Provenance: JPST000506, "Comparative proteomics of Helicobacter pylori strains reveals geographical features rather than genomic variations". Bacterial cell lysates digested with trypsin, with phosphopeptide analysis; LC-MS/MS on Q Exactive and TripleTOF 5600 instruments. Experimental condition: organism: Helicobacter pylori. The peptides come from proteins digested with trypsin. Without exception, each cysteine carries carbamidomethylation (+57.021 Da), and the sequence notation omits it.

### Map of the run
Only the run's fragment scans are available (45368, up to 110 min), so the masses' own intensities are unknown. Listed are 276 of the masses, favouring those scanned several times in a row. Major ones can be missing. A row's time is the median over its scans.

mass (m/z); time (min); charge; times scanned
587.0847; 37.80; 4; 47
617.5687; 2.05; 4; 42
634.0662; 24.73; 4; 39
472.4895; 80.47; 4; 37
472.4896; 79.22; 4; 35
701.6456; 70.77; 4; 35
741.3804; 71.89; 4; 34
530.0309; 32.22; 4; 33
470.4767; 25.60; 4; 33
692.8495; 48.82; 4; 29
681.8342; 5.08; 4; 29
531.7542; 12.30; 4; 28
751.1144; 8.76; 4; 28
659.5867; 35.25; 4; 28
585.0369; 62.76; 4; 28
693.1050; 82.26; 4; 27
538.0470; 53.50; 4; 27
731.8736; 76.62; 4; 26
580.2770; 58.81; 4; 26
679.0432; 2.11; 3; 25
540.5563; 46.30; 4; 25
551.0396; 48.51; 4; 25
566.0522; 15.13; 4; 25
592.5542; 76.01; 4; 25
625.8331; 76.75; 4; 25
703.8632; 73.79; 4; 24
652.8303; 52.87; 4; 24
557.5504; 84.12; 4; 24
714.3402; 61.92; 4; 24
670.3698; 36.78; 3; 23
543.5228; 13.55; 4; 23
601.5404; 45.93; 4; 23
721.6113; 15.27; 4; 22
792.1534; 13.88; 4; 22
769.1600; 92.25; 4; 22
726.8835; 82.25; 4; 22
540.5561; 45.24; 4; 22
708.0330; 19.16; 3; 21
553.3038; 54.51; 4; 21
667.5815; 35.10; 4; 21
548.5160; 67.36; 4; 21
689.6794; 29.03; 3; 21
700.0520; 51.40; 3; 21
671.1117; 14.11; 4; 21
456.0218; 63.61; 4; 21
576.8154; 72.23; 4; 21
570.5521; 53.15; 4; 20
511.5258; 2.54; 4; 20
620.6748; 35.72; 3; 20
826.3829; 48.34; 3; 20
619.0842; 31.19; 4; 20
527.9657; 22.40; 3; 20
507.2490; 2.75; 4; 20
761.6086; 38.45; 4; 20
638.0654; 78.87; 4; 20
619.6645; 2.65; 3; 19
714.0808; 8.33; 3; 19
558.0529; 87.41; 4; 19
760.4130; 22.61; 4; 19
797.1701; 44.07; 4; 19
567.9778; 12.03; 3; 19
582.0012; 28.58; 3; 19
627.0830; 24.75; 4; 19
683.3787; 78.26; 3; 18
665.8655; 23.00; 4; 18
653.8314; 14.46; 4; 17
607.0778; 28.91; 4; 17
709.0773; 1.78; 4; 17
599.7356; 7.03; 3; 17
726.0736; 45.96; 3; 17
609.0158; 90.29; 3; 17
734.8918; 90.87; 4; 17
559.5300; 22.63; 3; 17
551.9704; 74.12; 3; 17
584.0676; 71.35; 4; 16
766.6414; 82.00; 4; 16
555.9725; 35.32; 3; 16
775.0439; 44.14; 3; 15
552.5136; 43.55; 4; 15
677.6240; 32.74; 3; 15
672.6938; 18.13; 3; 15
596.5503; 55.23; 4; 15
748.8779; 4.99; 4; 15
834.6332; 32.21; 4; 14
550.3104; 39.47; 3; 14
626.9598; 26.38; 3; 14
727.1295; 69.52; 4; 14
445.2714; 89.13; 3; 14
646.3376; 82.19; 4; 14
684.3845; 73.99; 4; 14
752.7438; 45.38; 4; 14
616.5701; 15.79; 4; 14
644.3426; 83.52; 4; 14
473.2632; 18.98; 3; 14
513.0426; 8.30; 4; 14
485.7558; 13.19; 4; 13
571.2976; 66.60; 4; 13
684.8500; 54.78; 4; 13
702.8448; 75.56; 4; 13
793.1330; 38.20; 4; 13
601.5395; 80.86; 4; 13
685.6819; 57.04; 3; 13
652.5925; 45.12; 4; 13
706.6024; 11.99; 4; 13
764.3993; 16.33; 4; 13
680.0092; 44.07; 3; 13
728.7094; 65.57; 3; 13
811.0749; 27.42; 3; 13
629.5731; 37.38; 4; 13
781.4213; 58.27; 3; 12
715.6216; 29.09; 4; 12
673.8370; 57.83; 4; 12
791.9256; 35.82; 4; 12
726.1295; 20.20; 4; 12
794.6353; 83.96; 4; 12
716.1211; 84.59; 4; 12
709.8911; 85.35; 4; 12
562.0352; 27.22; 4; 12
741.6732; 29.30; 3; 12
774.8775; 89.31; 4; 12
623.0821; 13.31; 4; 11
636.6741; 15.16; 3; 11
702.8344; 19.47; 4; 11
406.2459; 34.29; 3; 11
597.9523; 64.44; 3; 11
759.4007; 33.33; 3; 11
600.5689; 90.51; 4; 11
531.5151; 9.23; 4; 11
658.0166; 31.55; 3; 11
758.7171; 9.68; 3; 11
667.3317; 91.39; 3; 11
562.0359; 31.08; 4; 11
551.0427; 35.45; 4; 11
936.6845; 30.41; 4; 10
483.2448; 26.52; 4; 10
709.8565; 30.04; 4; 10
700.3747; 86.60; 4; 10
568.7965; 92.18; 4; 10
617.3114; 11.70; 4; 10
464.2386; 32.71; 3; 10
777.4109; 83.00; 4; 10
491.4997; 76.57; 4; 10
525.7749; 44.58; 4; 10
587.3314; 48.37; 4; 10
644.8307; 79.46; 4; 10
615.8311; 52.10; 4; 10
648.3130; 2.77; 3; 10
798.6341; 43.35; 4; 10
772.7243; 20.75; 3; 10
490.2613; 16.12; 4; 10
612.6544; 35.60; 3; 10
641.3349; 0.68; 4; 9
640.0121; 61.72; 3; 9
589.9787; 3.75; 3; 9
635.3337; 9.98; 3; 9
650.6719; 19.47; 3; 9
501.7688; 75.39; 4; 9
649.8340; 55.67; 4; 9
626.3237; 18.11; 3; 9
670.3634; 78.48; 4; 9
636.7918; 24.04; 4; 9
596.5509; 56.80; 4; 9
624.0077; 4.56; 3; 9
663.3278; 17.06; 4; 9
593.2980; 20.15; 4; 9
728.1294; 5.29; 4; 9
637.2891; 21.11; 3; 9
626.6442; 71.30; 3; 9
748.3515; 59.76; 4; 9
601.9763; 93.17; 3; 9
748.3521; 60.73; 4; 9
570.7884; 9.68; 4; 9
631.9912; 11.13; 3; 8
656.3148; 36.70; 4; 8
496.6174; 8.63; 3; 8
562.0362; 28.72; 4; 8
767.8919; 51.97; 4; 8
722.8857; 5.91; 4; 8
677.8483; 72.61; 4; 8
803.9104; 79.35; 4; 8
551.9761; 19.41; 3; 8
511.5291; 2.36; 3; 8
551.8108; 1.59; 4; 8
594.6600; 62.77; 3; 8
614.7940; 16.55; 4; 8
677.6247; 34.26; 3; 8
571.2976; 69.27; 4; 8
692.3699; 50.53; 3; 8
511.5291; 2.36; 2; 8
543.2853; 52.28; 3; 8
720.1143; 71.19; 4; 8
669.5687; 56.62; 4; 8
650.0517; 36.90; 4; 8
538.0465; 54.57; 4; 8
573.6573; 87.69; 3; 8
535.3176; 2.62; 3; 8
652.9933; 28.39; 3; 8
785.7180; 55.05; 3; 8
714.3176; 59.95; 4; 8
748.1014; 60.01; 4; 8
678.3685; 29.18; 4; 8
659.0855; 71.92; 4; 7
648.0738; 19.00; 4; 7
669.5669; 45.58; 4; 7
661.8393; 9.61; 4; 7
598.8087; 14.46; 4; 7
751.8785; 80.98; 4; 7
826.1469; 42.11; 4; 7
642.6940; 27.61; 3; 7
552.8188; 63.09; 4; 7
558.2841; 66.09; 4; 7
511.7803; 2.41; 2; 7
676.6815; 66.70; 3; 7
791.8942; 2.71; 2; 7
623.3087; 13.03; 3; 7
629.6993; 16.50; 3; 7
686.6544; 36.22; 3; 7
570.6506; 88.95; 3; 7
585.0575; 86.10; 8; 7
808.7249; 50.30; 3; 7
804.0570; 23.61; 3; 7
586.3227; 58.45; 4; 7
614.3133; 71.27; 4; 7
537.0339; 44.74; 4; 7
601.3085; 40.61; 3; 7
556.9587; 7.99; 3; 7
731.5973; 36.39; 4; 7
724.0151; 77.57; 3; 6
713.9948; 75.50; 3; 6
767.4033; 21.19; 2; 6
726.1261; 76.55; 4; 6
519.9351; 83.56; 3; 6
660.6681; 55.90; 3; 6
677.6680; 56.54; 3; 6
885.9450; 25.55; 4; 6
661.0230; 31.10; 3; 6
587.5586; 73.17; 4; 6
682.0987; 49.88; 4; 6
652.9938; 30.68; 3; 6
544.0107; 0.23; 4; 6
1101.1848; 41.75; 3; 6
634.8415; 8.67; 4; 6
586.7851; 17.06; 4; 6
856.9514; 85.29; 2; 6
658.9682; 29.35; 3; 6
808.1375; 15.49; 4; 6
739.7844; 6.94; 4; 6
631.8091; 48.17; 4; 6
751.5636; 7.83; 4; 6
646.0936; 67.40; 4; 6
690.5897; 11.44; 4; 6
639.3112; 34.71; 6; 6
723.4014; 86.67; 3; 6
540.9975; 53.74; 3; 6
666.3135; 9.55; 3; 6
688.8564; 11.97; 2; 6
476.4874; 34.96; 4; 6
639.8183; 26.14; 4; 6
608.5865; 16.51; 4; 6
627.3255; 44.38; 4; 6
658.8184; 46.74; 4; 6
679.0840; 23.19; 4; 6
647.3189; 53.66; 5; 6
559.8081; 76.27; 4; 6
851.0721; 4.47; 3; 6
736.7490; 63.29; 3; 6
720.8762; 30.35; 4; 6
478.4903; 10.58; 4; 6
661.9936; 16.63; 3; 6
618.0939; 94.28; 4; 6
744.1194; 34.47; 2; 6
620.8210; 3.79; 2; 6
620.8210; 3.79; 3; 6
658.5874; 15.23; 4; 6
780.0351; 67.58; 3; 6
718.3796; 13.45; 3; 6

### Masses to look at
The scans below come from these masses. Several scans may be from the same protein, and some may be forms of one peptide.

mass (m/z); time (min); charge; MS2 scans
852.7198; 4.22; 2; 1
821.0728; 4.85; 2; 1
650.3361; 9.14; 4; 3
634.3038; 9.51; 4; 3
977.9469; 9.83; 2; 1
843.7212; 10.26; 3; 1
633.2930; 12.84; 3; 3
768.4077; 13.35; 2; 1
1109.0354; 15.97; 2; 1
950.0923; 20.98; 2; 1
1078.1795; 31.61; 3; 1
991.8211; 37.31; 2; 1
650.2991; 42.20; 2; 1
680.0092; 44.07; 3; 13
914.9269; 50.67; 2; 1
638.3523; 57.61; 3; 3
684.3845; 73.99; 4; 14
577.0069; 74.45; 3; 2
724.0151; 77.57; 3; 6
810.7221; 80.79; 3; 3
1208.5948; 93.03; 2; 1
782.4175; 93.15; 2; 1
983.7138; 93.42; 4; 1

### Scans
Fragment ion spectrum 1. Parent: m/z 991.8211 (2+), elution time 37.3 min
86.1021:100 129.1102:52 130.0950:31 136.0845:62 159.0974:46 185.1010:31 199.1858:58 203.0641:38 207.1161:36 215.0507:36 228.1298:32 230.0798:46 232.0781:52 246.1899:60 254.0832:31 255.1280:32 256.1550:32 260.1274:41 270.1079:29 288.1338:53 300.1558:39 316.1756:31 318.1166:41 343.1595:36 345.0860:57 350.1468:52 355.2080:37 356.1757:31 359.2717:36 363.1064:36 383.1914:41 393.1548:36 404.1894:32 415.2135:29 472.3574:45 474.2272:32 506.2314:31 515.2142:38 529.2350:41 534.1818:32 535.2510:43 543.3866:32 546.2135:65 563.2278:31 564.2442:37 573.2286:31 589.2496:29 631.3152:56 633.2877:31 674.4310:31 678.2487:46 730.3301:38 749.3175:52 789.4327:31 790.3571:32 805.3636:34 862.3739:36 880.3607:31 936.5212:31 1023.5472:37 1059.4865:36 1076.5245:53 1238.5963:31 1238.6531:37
Possible sequences: unknown
Seems to contain ions of: LLGETLGYDNIACSDIGGTSFDMALIVK, 3+, precursor 991.81. Ions: 543.3866 is y(5), 674.4310 is y(6), 936.5212 is y(8), 1023.5472 is y(9), 1076.5245 is b(10), 1238.6531 is y(12)

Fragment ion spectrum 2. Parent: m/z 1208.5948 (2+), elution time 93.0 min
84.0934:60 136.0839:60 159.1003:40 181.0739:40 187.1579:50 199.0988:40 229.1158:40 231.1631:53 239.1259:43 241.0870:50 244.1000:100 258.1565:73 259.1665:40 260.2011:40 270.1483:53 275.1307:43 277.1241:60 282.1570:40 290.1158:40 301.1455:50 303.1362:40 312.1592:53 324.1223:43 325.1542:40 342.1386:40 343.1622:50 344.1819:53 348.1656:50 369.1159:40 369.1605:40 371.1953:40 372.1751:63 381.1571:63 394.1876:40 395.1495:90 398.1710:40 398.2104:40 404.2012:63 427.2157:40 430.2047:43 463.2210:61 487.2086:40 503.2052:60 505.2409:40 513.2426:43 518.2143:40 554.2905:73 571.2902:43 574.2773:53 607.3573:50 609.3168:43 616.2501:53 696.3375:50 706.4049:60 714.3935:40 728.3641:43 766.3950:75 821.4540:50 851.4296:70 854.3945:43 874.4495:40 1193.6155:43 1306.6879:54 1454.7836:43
Possible sequences:
- DQVSGLLHTIELSSDDVFEAIK - 0.90
From: Cell shape-determining protein MreB (mreB, A0A2A6WC03)
Fragment assignments: 244.1000 is b(2), 260.2011 is y(2), 325.1542 is b(3)-H2O, 343.1622 is b(3), 430.2047 is b(4), 487.2086 is b(5), 607.3573 is y(5), 696.3375 is b(7)-NH3, 706.4049 is y(6), 821.4540 is y(7), 1193.6155 is b(11), 1306.6879 is b(12)

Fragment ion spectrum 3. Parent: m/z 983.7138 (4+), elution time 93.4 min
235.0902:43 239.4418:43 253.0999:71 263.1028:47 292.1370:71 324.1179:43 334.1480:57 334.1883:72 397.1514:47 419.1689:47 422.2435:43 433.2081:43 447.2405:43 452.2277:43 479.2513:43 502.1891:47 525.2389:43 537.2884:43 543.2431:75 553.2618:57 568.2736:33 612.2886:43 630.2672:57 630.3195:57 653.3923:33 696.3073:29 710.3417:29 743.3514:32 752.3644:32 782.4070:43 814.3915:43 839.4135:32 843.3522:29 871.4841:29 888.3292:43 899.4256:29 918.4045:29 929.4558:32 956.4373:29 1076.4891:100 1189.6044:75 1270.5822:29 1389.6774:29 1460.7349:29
Possible sequences:
- YGLIAYCSSFDQIGPITQNVEDASILFDAISGHDSK - 0.45
- YGLIAYCSSFDQIGPITQNVEDASLLFDAISGHDSK - 0.45
I/L variants: identical fragment masses.
From: a variant or close relative of Glutamyl-tRNA(Gln) amidotransferase subunit A (gatA, P56114)
Fragment assignments, taking the likeliest candidate: 334.1883 is b(3), 447.2405 is b(4), 525.2389 is y(5)-H2O, 543.2431 is y(5), 612.2886 is y(6)-H2O, 630.2672 is y(6), 743.3514 is y(7), 814.3915 is y(8), 929.4558 is y(9), 1076.4891 is y(10), 1189.6044 is y(11), 1389.6774 is y(13), 1460.7349 is y(14)

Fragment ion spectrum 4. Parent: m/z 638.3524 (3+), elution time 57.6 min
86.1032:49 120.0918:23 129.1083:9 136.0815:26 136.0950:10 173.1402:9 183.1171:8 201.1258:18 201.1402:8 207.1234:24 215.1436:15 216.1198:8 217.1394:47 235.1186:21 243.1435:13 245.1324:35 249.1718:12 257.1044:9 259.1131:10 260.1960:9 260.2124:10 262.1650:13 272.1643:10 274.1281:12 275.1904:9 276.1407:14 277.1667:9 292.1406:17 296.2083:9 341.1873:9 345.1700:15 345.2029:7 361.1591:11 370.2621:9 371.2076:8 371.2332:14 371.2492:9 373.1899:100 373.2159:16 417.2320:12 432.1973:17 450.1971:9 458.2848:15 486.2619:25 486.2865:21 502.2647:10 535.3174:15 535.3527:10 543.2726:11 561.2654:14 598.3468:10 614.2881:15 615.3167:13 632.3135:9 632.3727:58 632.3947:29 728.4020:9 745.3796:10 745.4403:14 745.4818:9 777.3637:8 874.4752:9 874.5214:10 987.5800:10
Possible sequences:
- LSLSFGSAYIELPFQIK - 0.90
From: Cytochrome c biogenesis protein (ycf5, A0A377IPT2)
Fragment assignments: 183.1171 is b(2)-H2O, 201.1258 is b(2), 260.1960 is y(2), 371.2332 is y(3)-NH3, 535.3174 is y(4), 632.3727 is y(5), 745.3796 is b(8)-H2O, 745.4403 is y(6), 874.5214 is y(7), 987.5800 is y(8)

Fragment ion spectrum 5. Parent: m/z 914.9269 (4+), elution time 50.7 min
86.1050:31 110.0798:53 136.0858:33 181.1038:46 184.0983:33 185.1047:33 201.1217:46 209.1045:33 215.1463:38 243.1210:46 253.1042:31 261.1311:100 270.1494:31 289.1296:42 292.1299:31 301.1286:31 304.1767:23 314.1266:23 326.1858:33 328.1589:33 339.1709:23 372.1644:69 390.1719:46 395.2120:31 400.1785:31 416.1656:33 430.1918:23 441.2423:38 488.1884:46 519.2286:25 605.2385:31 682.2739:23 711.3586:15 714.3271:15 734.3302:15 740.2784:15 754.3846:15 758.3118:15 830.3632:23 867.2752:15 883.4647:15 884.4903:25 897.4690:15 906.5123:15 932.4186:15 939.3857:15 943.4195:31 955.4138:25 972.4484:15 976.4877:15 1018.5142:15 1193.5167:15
Possible sequences: none found

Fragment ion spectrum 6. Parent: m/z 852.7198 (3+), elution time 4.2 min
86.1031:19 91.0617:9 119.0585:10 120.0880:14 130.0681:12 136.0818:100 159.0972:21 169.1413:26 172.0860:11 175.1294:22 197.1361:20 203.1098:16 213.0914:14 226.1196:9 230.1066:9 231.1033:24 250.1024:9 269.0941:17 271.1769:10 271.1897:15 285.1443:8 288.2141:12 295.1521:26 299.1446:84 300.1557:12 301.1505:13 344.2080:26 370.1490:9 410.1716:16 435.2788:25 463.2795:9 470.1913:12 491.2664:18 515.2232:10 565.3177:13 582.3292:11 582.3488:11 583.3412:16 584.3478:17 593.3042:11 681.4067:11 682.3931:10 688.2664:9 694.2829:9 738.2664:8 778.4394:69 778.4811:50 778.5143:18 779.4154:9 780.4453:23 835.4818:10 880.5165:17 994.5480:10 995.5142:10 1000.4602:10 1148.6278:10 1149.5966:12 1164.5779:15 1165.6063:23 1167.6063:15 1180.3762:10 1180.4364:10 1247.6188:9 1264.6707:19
Possible sequences:
- YYTEEGNWDLVGNNTPVFFIR, carrying a sodium ion in place of a proton (+21.982 Da) at an undetermined site - 0.40
From: Catalase (katA, Q9ZKX5), if the peptide is right
Fragment assignments: 136.0818 is a(1), 271.1769 is y(2)-NH3, 288.2141 is y(2), 299.1446 is a(2), 344.2080 is internal PVF, 410.1716 is b(3)-H2O, 435.2788 is y(3), 491.2664 is internal PVFF, 565.3177 is y(4)-NH3, 582.3488 is y(4), 681.4067 is y(5), 778.4811 is y(6), 1000.4602 is y(17)++, 1164.5779 is y(10), 1180.4364 is b(9)

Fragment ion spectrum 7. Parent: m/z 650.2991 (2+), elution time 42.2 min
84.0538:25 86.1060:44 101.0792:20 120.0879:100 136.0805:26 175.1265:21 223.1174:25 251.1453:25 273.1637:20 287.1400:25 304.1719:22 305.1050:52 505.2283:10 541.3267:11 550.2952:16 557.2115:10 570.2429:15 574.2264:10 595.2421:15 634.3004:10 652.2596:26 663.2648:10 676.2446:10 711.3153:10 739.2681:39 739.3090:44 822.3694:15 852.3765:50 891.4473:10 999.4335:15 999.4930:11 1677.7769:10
Possible sequences: unidentified

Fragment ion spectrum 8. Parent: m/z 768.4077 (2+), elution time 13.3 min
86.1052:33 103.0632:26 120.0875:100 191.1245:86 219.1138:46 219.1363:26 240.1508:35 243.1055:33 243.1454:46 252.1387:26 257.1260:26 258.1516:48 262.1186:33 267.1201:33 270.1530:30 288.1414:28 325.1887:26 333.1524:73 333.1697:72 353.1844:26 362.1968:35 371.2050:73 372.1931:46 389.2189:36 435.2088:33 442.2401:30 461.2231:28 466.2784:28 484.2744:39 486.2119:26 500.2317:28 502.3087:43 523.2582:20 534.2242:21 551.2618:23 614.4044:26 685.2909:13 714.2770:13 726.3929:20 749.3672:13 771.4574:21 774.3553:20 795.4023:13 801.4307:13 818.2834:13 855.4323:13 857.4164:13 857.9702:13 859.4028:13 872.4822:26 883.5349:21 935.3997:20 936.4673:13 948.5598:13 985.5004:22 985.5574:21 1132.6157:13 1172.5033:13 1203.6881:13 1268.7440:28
Possible sequences:
- AFNAFLEQLLNQK - 0.99
From: Alanine racemase (alr, A0ABD7CCY0)
Fragment assignments: 191.1245 is a(2), 219.1138 is b(2), 258.1516 is y(2)-NH3, 333.1524 is b(3), 371.2050 is y(3)-H2O, 372.1931 is y(3)-NH3, 389.2189 is y(3), 484.2744 is y(8)-H2O++, 502.3087 is y(4), 534.2242 is b(5)-NH3, 551.2618 is b(5), 726.3929 is y(6)-NH3, 855.4323 is y(7)-NH3, 872.4822 is y(7), 985.5574 is y(8), 1132.6157 is y(9), 1203.6881 is y(10)

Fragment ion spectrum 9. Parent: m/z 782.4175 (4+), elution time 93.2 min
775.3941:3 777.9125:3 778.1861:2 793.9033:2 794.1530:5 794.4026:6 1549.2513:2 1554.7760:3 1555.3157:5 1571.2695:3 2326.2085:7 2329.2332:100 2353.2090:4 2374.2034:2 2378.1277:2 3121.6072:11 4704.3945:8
Possible sequences:
- TEIQPTQVIDGPFAGGKDTVVNIDRINTK - 0.60
From: a variant or close relative of Vacuolating cytotoxin autotransporter (vacA, Q60FM8), if the peptide is right
Fragment assignments: 777.9125 is parent-H2O++++, 778.1861 is parent-NH3++++, 1554.7760 is b(15), 2329.2332 is y(22)

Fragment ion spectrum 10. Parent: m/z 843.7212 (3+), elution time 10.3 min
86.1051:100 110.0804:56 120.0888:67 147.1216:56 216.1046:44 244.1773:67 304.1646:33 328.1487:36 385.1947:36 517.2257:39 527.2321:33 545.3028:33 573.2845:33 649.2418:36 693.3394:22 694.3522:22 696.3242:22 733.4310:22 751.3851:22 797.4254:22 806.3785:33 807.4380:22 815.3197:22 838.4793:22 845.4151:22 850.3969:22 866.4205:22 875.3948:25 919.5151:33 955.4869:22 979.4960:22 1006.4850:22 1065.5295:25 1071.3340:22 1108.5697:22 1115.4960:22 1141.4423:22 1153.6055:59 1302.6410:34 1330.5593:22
Possible sequences: none found

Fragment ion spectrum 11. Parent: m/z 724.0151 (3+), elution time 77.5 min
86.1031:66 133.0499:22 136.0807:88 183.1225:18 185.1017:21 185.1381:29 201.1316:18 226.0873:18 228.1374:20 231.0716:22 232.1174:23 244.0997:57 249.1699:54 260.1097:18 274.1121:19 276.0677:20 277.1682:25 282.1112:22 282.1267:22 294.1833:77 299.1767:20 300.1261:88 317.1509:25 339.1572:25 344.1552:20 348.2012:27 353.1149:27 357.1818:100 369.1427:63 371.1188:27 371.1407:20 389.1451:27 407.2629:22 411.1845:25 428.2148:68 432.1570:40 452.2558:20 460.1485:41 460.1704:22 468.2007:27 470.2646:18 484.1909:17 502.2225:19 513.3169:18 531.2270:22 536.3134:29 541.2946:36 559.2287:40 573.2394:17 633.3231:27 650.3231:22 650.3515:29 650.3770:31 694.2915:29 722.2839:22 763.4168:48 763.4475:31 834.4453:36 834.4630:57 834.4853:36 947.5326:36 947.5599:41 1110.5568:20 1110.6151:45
Possible sequences:
- IDDGTPSDCVYLAINELFK - 0.99
From: 5'-nucleotidase SurE (surE, A0ABD7CCJ2)
Fragment assignments: 201.1316 is a(2), 294.1833 is y(2), 344.1552 is b(3), 407.2629 is y(3), 484.1909 is b(5)-H2O, 502.2225 is b(5), 536.3134 is y(4), 633.3231 is y(5)-NH3, 650.3515 is y(5), 763.4475 is y(6), 834.4630 is y(7), 947.5599 is y(8), 1110.6151 is y(9)

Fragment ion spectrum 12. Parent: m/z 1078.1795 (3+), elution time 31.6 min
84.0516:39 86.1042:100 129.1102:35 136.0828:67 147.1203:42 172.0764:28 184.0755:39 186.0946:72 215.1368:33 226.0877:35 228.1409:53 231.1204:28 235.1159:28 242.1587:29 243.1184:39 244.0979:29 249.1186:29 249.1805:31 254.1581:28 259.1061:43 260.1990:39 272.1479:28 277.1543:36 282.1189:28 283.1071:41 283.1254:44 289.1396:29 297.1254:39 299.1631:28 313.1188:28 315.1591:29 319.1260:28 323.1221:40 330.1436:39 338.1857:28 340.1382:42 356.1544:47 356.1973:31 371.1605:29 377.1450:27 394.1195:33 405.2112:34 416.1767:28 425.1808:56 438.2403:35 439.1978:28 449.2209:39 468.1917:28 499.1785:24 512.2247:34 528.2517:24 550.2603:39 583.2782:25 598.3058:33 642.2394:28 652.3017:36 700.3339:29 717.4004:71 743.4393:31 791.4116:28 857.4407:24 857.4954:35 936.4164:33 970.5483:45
Possible sequences: no peptide assigned

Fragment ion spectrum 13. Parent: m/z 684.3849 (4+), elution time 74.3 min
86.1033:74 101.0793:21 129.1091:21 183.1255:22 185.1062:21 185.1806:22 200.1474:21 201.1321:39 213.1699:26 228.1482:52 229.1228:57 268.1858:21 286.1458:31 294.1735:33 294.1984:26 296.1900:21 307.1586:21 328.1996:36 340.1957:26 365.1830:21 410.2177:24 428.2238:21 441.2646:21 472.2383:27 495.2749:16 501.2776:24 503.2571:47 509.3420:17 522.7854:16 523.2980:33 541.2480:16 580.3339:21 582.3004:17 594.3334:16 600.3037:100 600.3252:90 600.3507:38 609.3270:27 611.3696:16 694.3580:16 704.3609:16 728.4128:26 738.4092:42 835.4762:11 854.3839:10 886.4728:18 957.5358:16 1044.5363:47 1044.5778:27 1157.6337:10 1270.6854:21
Possible sequences:
- EALNIAQNLGLDLVLISASAKPPVCK - 0.90
From: Translation initiation factor IF-3 (infC, A0AAD1DAQ1)
Fragment assignments: 410.2177 is b(4)-H2O, 428.2238 is b(4), 441.2646 is internal LDLV, 503.2571 is y(4), 522.7854 is y(10)++, 523.2980 is b(5)-H2O, 594.3334 is b(6)-H2O, 600.3252 is y(5), 728.4128 is y(6), 886.4728 is y(8), 957.5358 is y(9), 1044.5363 is y(10), 1157.6337 is y(11), 1270.6854 is y(12)

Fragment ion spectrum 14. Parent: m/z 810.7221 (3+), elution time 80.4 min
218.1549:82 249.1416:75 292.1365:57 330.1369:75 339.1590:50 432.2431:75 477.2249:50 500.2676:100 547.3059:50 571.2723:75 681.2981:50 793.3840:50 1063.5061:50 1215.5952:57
Possible sequences:
- EFLQNLVNEQYQMFVDDVAK - 0.60
From: Endopeptidase IV (B0X56_00860, A0ABD6QYZ3), if the peptide is right
Fragment assignments: 218.1549 is y(2), 432.2431 is y(4), 500.2676 is b(4)-H2O, 793.3840 is y(7), 1215.5952 is b(10)

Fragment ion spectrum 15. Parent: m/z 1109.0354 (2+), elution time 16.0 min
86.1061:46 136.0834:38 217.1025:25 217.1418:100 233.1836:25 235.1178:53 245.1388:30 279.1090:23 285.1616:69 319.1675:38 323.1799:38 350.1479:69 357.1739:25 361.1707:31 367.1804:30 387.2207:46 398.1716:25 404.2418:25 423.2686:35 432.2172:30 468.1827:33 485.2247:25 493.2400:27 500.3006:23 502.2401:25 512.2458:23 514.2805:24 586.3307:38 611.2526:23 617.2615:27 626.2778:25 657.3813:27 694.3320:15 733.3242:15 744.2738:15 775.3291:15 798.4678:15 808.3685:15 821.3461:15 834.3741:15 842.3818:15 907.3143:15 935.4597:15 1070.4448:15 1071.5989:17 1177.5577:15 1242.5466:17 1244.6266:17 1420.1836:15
Possible sequences:
- IMLGNFVLSSGYYDAYYLK - 0.90
From: Glutamyl-tRNA(Gln) amidotransferase subunit A (gatA, P56114)
Fragment assignments: 217.1418 is a(2), 245.1388 is b(2), 285.1616 is internal LGN, 398.1716 is internal AYY, 423.2686 is y(3), 512.2458 is b(5)-NH3, 586.3307 is y(4), 657.3813 is y(5), 935.4597 is y(7), 1242.5466 is y(10)

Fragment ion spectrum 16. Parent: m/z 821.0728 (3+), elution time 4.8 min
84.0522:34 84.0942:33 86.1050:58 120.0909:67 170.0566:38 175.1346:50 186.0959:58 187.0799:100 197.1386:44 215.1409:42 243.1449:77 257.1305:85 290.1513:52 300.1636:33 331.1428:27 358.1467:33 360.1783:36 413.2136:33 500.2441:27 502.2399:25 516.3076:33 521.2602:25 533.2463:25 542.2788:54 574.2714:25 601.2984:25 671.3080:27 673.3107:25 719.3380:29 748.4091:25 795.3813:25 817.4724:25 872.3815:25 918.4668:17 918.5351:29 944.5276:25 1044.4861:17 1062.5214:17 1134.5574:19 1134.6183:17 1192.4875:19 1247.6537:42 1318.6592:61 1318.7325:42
Possible sequences:
- ELGEIPFYGHALTDTGMILIDR - 0.90
From: 1-acyl-sn-glycerol-3-phosphate acyltransferase (BIZ48_04395, A0A0K9MWE7)
Fragment assignments: 215.1409 is a(2), 243.1449 is b(2), 290.1513 is y(2), 300.1636 is b(3), 516.3076 is y(4), 542.2788 is b(5), 673.3107 is internal PFYGHA, 748.4091 is y(14)-NH3++, 817.4724 is y(7), 918.5351 is y(8), 1134.5574 is y(10), 1247.6537 is y(11), 1318.7325 is y(12)

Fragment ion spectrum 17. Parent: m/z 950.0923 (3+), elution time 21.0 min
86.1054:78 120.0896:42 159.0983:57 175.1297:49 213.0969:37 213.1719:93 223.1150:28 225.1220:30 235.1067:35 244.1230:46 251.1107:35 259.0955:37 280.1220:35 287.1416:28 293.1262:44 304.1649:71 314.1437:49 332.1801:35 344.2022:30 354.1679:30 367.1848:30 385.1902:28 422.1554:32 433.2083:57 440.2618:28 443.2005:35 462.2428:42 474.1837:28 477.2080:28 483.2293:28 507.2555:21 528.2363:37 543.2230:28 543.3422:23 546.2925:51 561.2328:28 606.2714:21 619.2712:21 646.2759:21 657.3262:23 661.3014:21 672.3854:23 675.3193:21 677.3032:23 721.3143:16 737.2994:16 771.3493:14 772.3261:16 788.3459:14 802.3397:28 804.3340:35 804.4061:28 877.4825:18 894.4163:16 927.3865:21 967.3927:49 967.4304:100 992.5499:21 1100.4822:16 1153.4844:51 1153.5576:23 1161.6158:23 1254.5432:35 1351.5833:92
Possible sequences:
- LVMLESYTPDFNSPTWYEELEER - 0.90
From: 1-acyl-sn-glycerol-3-phosphate acyltransferase (BIZ48_04395, A0A0K9MWE7)
Fragment assignments: 287.1416 is y(2)-NH3, 304.1649 is y(2), 344.2022 is b(3), 385.1902 is internal PTW, 422.1554 is internal YEE, 433.2083 is y(3), 546.2925 is y(4), 561.2328 is internal PDFNS, 619.2712 is y(9)-NH3++, 657.3262 is y(5)-H2O, 675.3193 is y(5), 967.4304 is y(7), 1153.4844 is y(8), 1254.5432 is y(9), 1351.5833 is y(10)

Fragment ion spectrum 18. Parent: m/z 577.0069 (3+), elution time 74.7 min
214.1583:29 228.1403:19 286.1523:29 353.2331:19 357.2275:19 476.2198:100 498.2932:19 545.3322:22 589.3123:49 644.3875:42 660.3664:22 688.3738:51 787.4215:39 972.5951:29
Possible sequences:
- GRFDIVVANIVADVIK - 0.90
From: Ribosomal protein L11 methyltransferase (prmA, A0A7K1NYS3)
Fragment assignments: 286.1523 is b(5)-H2O++, 476.2198 is b(4), 545.3322 is y(5), 589.3123 is b(5), 644.3875 is y(6), 688.3738 is b(6), 787.4215 is b(7)

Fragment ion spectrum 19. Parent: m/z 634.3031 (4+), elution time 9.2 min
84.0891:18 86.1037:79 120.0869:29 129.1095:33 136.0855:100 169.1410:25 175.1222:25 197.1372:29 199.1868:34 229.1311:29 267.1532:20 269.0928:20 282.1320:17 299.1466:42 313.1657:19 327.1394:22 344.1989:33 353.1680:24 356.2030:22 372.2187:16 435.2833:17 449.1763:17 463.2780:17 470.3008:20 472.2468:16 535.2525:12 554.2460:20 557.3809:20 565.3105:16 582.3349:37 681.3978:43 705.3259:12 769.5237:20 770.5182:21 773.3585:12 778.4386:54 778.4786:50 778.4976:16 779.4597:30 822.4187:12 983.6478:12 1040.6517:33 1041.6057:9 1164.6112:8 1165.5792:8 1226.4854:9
Possible sequences:
- YYTEEGNWDLVGNNTPVFFIR - 0.90
From: Catalase (katA, Q9ZKX5)
Fragment assignments: 175.1222 is y(1), 299.1466 is a(2), 327.1394 is b(2), 344.1989 is internal PVF, 435.2833 is y(3), 565.3105 is y(4)-NH3, 582.3349 is y(4), 681.3978 is y(5), 778.4786 is y(6), 1164.6112 is y(10)

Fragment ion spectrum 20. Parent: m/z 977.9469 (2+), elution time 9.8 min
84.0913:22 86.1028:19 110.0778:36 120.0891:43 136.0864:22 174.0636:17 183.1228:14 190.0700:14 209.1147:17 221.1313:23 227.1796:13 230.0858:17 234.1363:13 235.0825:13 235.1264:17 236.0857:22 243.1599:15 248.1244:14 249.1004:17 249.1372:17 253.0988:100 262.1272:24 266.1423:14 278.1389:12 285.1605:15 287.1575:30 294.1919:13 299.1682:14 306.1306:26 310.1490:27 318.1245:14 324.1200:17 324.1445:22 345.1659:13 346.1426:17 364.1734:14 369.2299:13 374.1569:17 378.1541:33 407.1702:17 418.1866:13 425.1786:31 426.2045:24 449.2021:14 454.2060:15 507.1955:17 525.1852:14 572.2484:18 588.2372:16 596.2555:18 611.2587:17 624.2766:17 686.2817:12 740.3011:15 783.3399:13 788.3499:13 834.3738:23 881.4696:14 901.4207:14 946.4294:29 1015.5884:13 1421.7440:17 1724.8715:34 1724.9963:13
Possible sequences: no peptide assigned

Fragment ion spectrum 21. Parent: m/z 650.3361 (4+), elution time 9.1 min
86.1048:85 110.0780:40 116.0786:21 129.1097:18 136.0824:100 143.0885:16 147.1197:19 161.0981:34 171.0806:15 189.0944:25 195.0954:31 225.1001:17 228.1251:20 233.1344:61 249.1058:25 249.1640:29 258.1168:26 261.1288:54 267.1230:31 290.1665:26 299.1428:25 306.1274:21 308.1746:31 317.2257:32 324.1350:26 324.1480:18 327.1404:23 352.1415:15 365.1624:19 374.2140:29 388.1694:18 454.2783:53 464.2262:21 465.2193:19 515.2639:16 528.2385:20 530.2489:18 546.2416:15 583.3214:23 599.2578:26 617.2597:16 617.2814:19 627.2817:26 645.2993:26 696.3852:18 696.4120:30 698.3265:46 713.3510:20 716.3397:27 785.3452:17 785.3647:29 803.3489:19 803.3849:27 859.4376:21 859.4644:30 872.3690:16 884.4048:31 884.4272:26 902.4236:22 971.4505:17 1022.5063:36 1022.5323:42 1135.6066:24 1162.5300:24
Possible sequences:
- TSSVAYSHASVPYLLYYLEHGLK - 0.90
From: Alanine dehydrogenase 1 (HK440_00595, A0AAE7AS78)
Fragment assignments: 161.0981 is a(2), 171.0806 is b(2)-H2O, 189.0944 is b(2), 258.1168 is b(3)-H2O, 317.2257 is y(3), 454.2783 is y(4), 583.3214 is y(5), 696.4120 is y(6), 859.4644 is y(7), 1022.5323 is y(8), 1135.6066 is y(9)

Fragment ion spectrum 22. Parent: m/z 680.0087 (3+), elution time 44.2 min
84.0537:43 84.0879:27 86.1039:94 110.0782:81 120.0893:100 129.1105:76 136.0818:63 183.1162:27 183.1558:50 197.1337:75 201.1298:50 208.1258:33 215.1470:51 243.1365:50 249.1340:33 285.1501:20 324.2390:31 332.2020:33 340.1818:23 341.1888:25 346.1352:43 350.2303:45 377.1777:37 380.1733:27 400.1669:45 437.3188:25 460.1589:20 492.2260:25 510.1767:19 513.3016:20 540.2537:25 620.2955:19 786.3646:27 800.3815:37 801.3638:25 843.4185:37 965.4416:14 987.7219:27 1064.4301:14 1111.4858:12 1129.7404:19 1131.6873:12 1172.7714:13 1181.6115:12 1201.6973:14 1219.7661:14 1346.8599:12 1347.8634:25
Possible sequences: unidentified

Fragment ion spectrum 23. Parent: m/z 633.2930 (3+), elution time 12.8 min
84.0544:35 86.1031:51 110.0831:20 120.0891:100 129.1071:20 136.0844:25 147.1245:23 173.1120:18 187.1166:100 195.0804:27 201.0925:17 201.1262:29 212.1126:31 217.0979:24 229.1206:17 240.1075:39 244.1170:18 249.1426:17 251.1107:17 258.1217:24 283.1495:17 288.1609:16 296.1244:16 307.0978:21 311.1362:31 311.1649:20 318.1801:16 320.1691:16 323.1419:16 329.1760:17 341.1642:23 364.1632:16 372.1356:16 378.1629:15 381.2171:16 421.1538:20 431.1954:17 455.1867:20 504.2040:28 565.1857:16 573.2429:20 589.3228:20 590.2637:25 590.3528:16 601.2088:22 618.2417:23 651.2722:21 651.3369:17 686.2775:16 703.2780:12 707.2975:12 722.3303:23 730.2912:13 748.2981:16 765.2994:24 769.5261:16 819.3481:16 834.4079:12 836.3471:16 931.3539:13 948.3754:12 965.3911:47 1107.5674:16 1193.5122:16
Possible sequences:
- NPENYFAEVEQAAFTPA - 0.99
From: Catalase (katA, Q9ZKX5)
Fragment assignments: 195.0804 is b(2)-NH3, 288.1609 is y(3), 323.1419 is b(3)-H2O, 455.1867 is b(4), 601.2088 is b(5)-NH3, 618.2417 is b(5), 748.2981 is b(6)-NH3, 765.2994 is b(6), 819.3481 is b(7)-NH3, 834.4079 is y(8), 836.3471 is b(7), 948.3754 is b(8)-NH3, 965.3911 is b(8), 1193.5122 is b(10)

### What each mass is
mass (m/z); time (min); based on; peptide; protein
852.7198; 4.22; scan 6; YYTEEGNWDLVGNNTPVFFIR with a sodium ion in place of a proton (+21.982 Da); the site is not settled (only a guess); katA, if the peptide is right
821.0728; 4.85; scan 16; ELGEIPFYGHALTDTGMILIDR; 1-acyl-sn-glycerol-3-phosphate acyltransferase (A0A0K9MWE7)
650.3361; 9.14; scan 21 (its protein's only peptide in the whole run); TSSVAYSHASVPYLLYYLEHGLK; Alanine dehydrogenase 1 (A0AAE7AS78) (rests on one peptide)
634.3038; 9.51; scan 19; YYTEEGNWDLVGNNTPVFFIR; katA
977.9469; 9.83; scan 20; unassigned; -
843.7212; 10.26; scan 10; unassigned; -
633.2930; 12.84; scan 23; NPENYFAEVEQAAFTPA; katA
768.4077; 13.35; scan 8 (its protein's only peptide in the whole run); AFNAFLEQLLNQK; alr (rests on one peptide)
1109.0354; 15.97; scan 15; IMLGNFVLSSGYYDAYYLK; gatA
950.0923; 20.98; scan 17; LVMLESYTPDFNSPTWYEELEER; 1-acyl-sn-glycerol-3-phosphate acyltransferase (A0A0K9MWE7)
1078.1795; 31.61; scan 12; unassigned; -
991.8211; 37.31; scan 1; unassigned; -
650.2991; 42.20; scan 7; unassigned; -
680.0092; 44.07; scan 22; unassigned; -
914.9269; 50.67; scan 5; unassigned; -
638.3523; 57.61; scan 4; LSLSFGSAYIELPFQIK; ycf5
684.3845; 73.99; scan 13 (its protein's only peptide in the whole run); EALNIAQNLGLDLVLISASAKPPVCK; infC (rests on one peptide)
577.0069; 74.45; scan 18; GRFDIVVANIVADVIK; prmA
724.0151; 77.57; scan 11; IDDGTPSDCVYLAINELFK; surE
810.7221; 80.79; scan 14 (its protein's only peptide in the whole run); EFLQNLVNEQYQMFVDDVAK (uncertain); Endopeptidase IV (A0ABD6QYZ3), if the peptide is right (rests on one peptide)
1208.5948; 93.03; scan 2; DQVSGLLHTIELSSDDVFEAIK; mreB
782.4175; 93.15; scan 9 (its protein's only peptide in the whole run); TEIQPTQVIDGPFAGGKDTVVNIDRINTK (uncertain); a variant or close relative of vacA, if the peptide is right (rests on one peptide)
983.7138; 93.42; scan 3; YGLIAYCSSFDQIGPITQNVEDASILFDAISGHDSK (I or L uncertain); a variant or close relative of gatA

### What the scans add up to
- Scans 3 and 15: 2 peptides of Glutamyl-tRNA(Gln) amidotransferase subunit A (gatA, P56114) or of its close relatives.
- Scans 16 and 17: 2 peptides of 1-acyl-sn-glycerol-3-phosphate acyltransferase (BIZ48_04395, A0A0K9MWE7). These scans cover residues 98-119 and 201-223 of its 240 residues.
- Scans 19 and 23: 2 peptides of Catalase (katA, Q9ZKX5). These scans cover residues 117-137 and 302-318 of its 505 residues. Scan 6 may belong here too.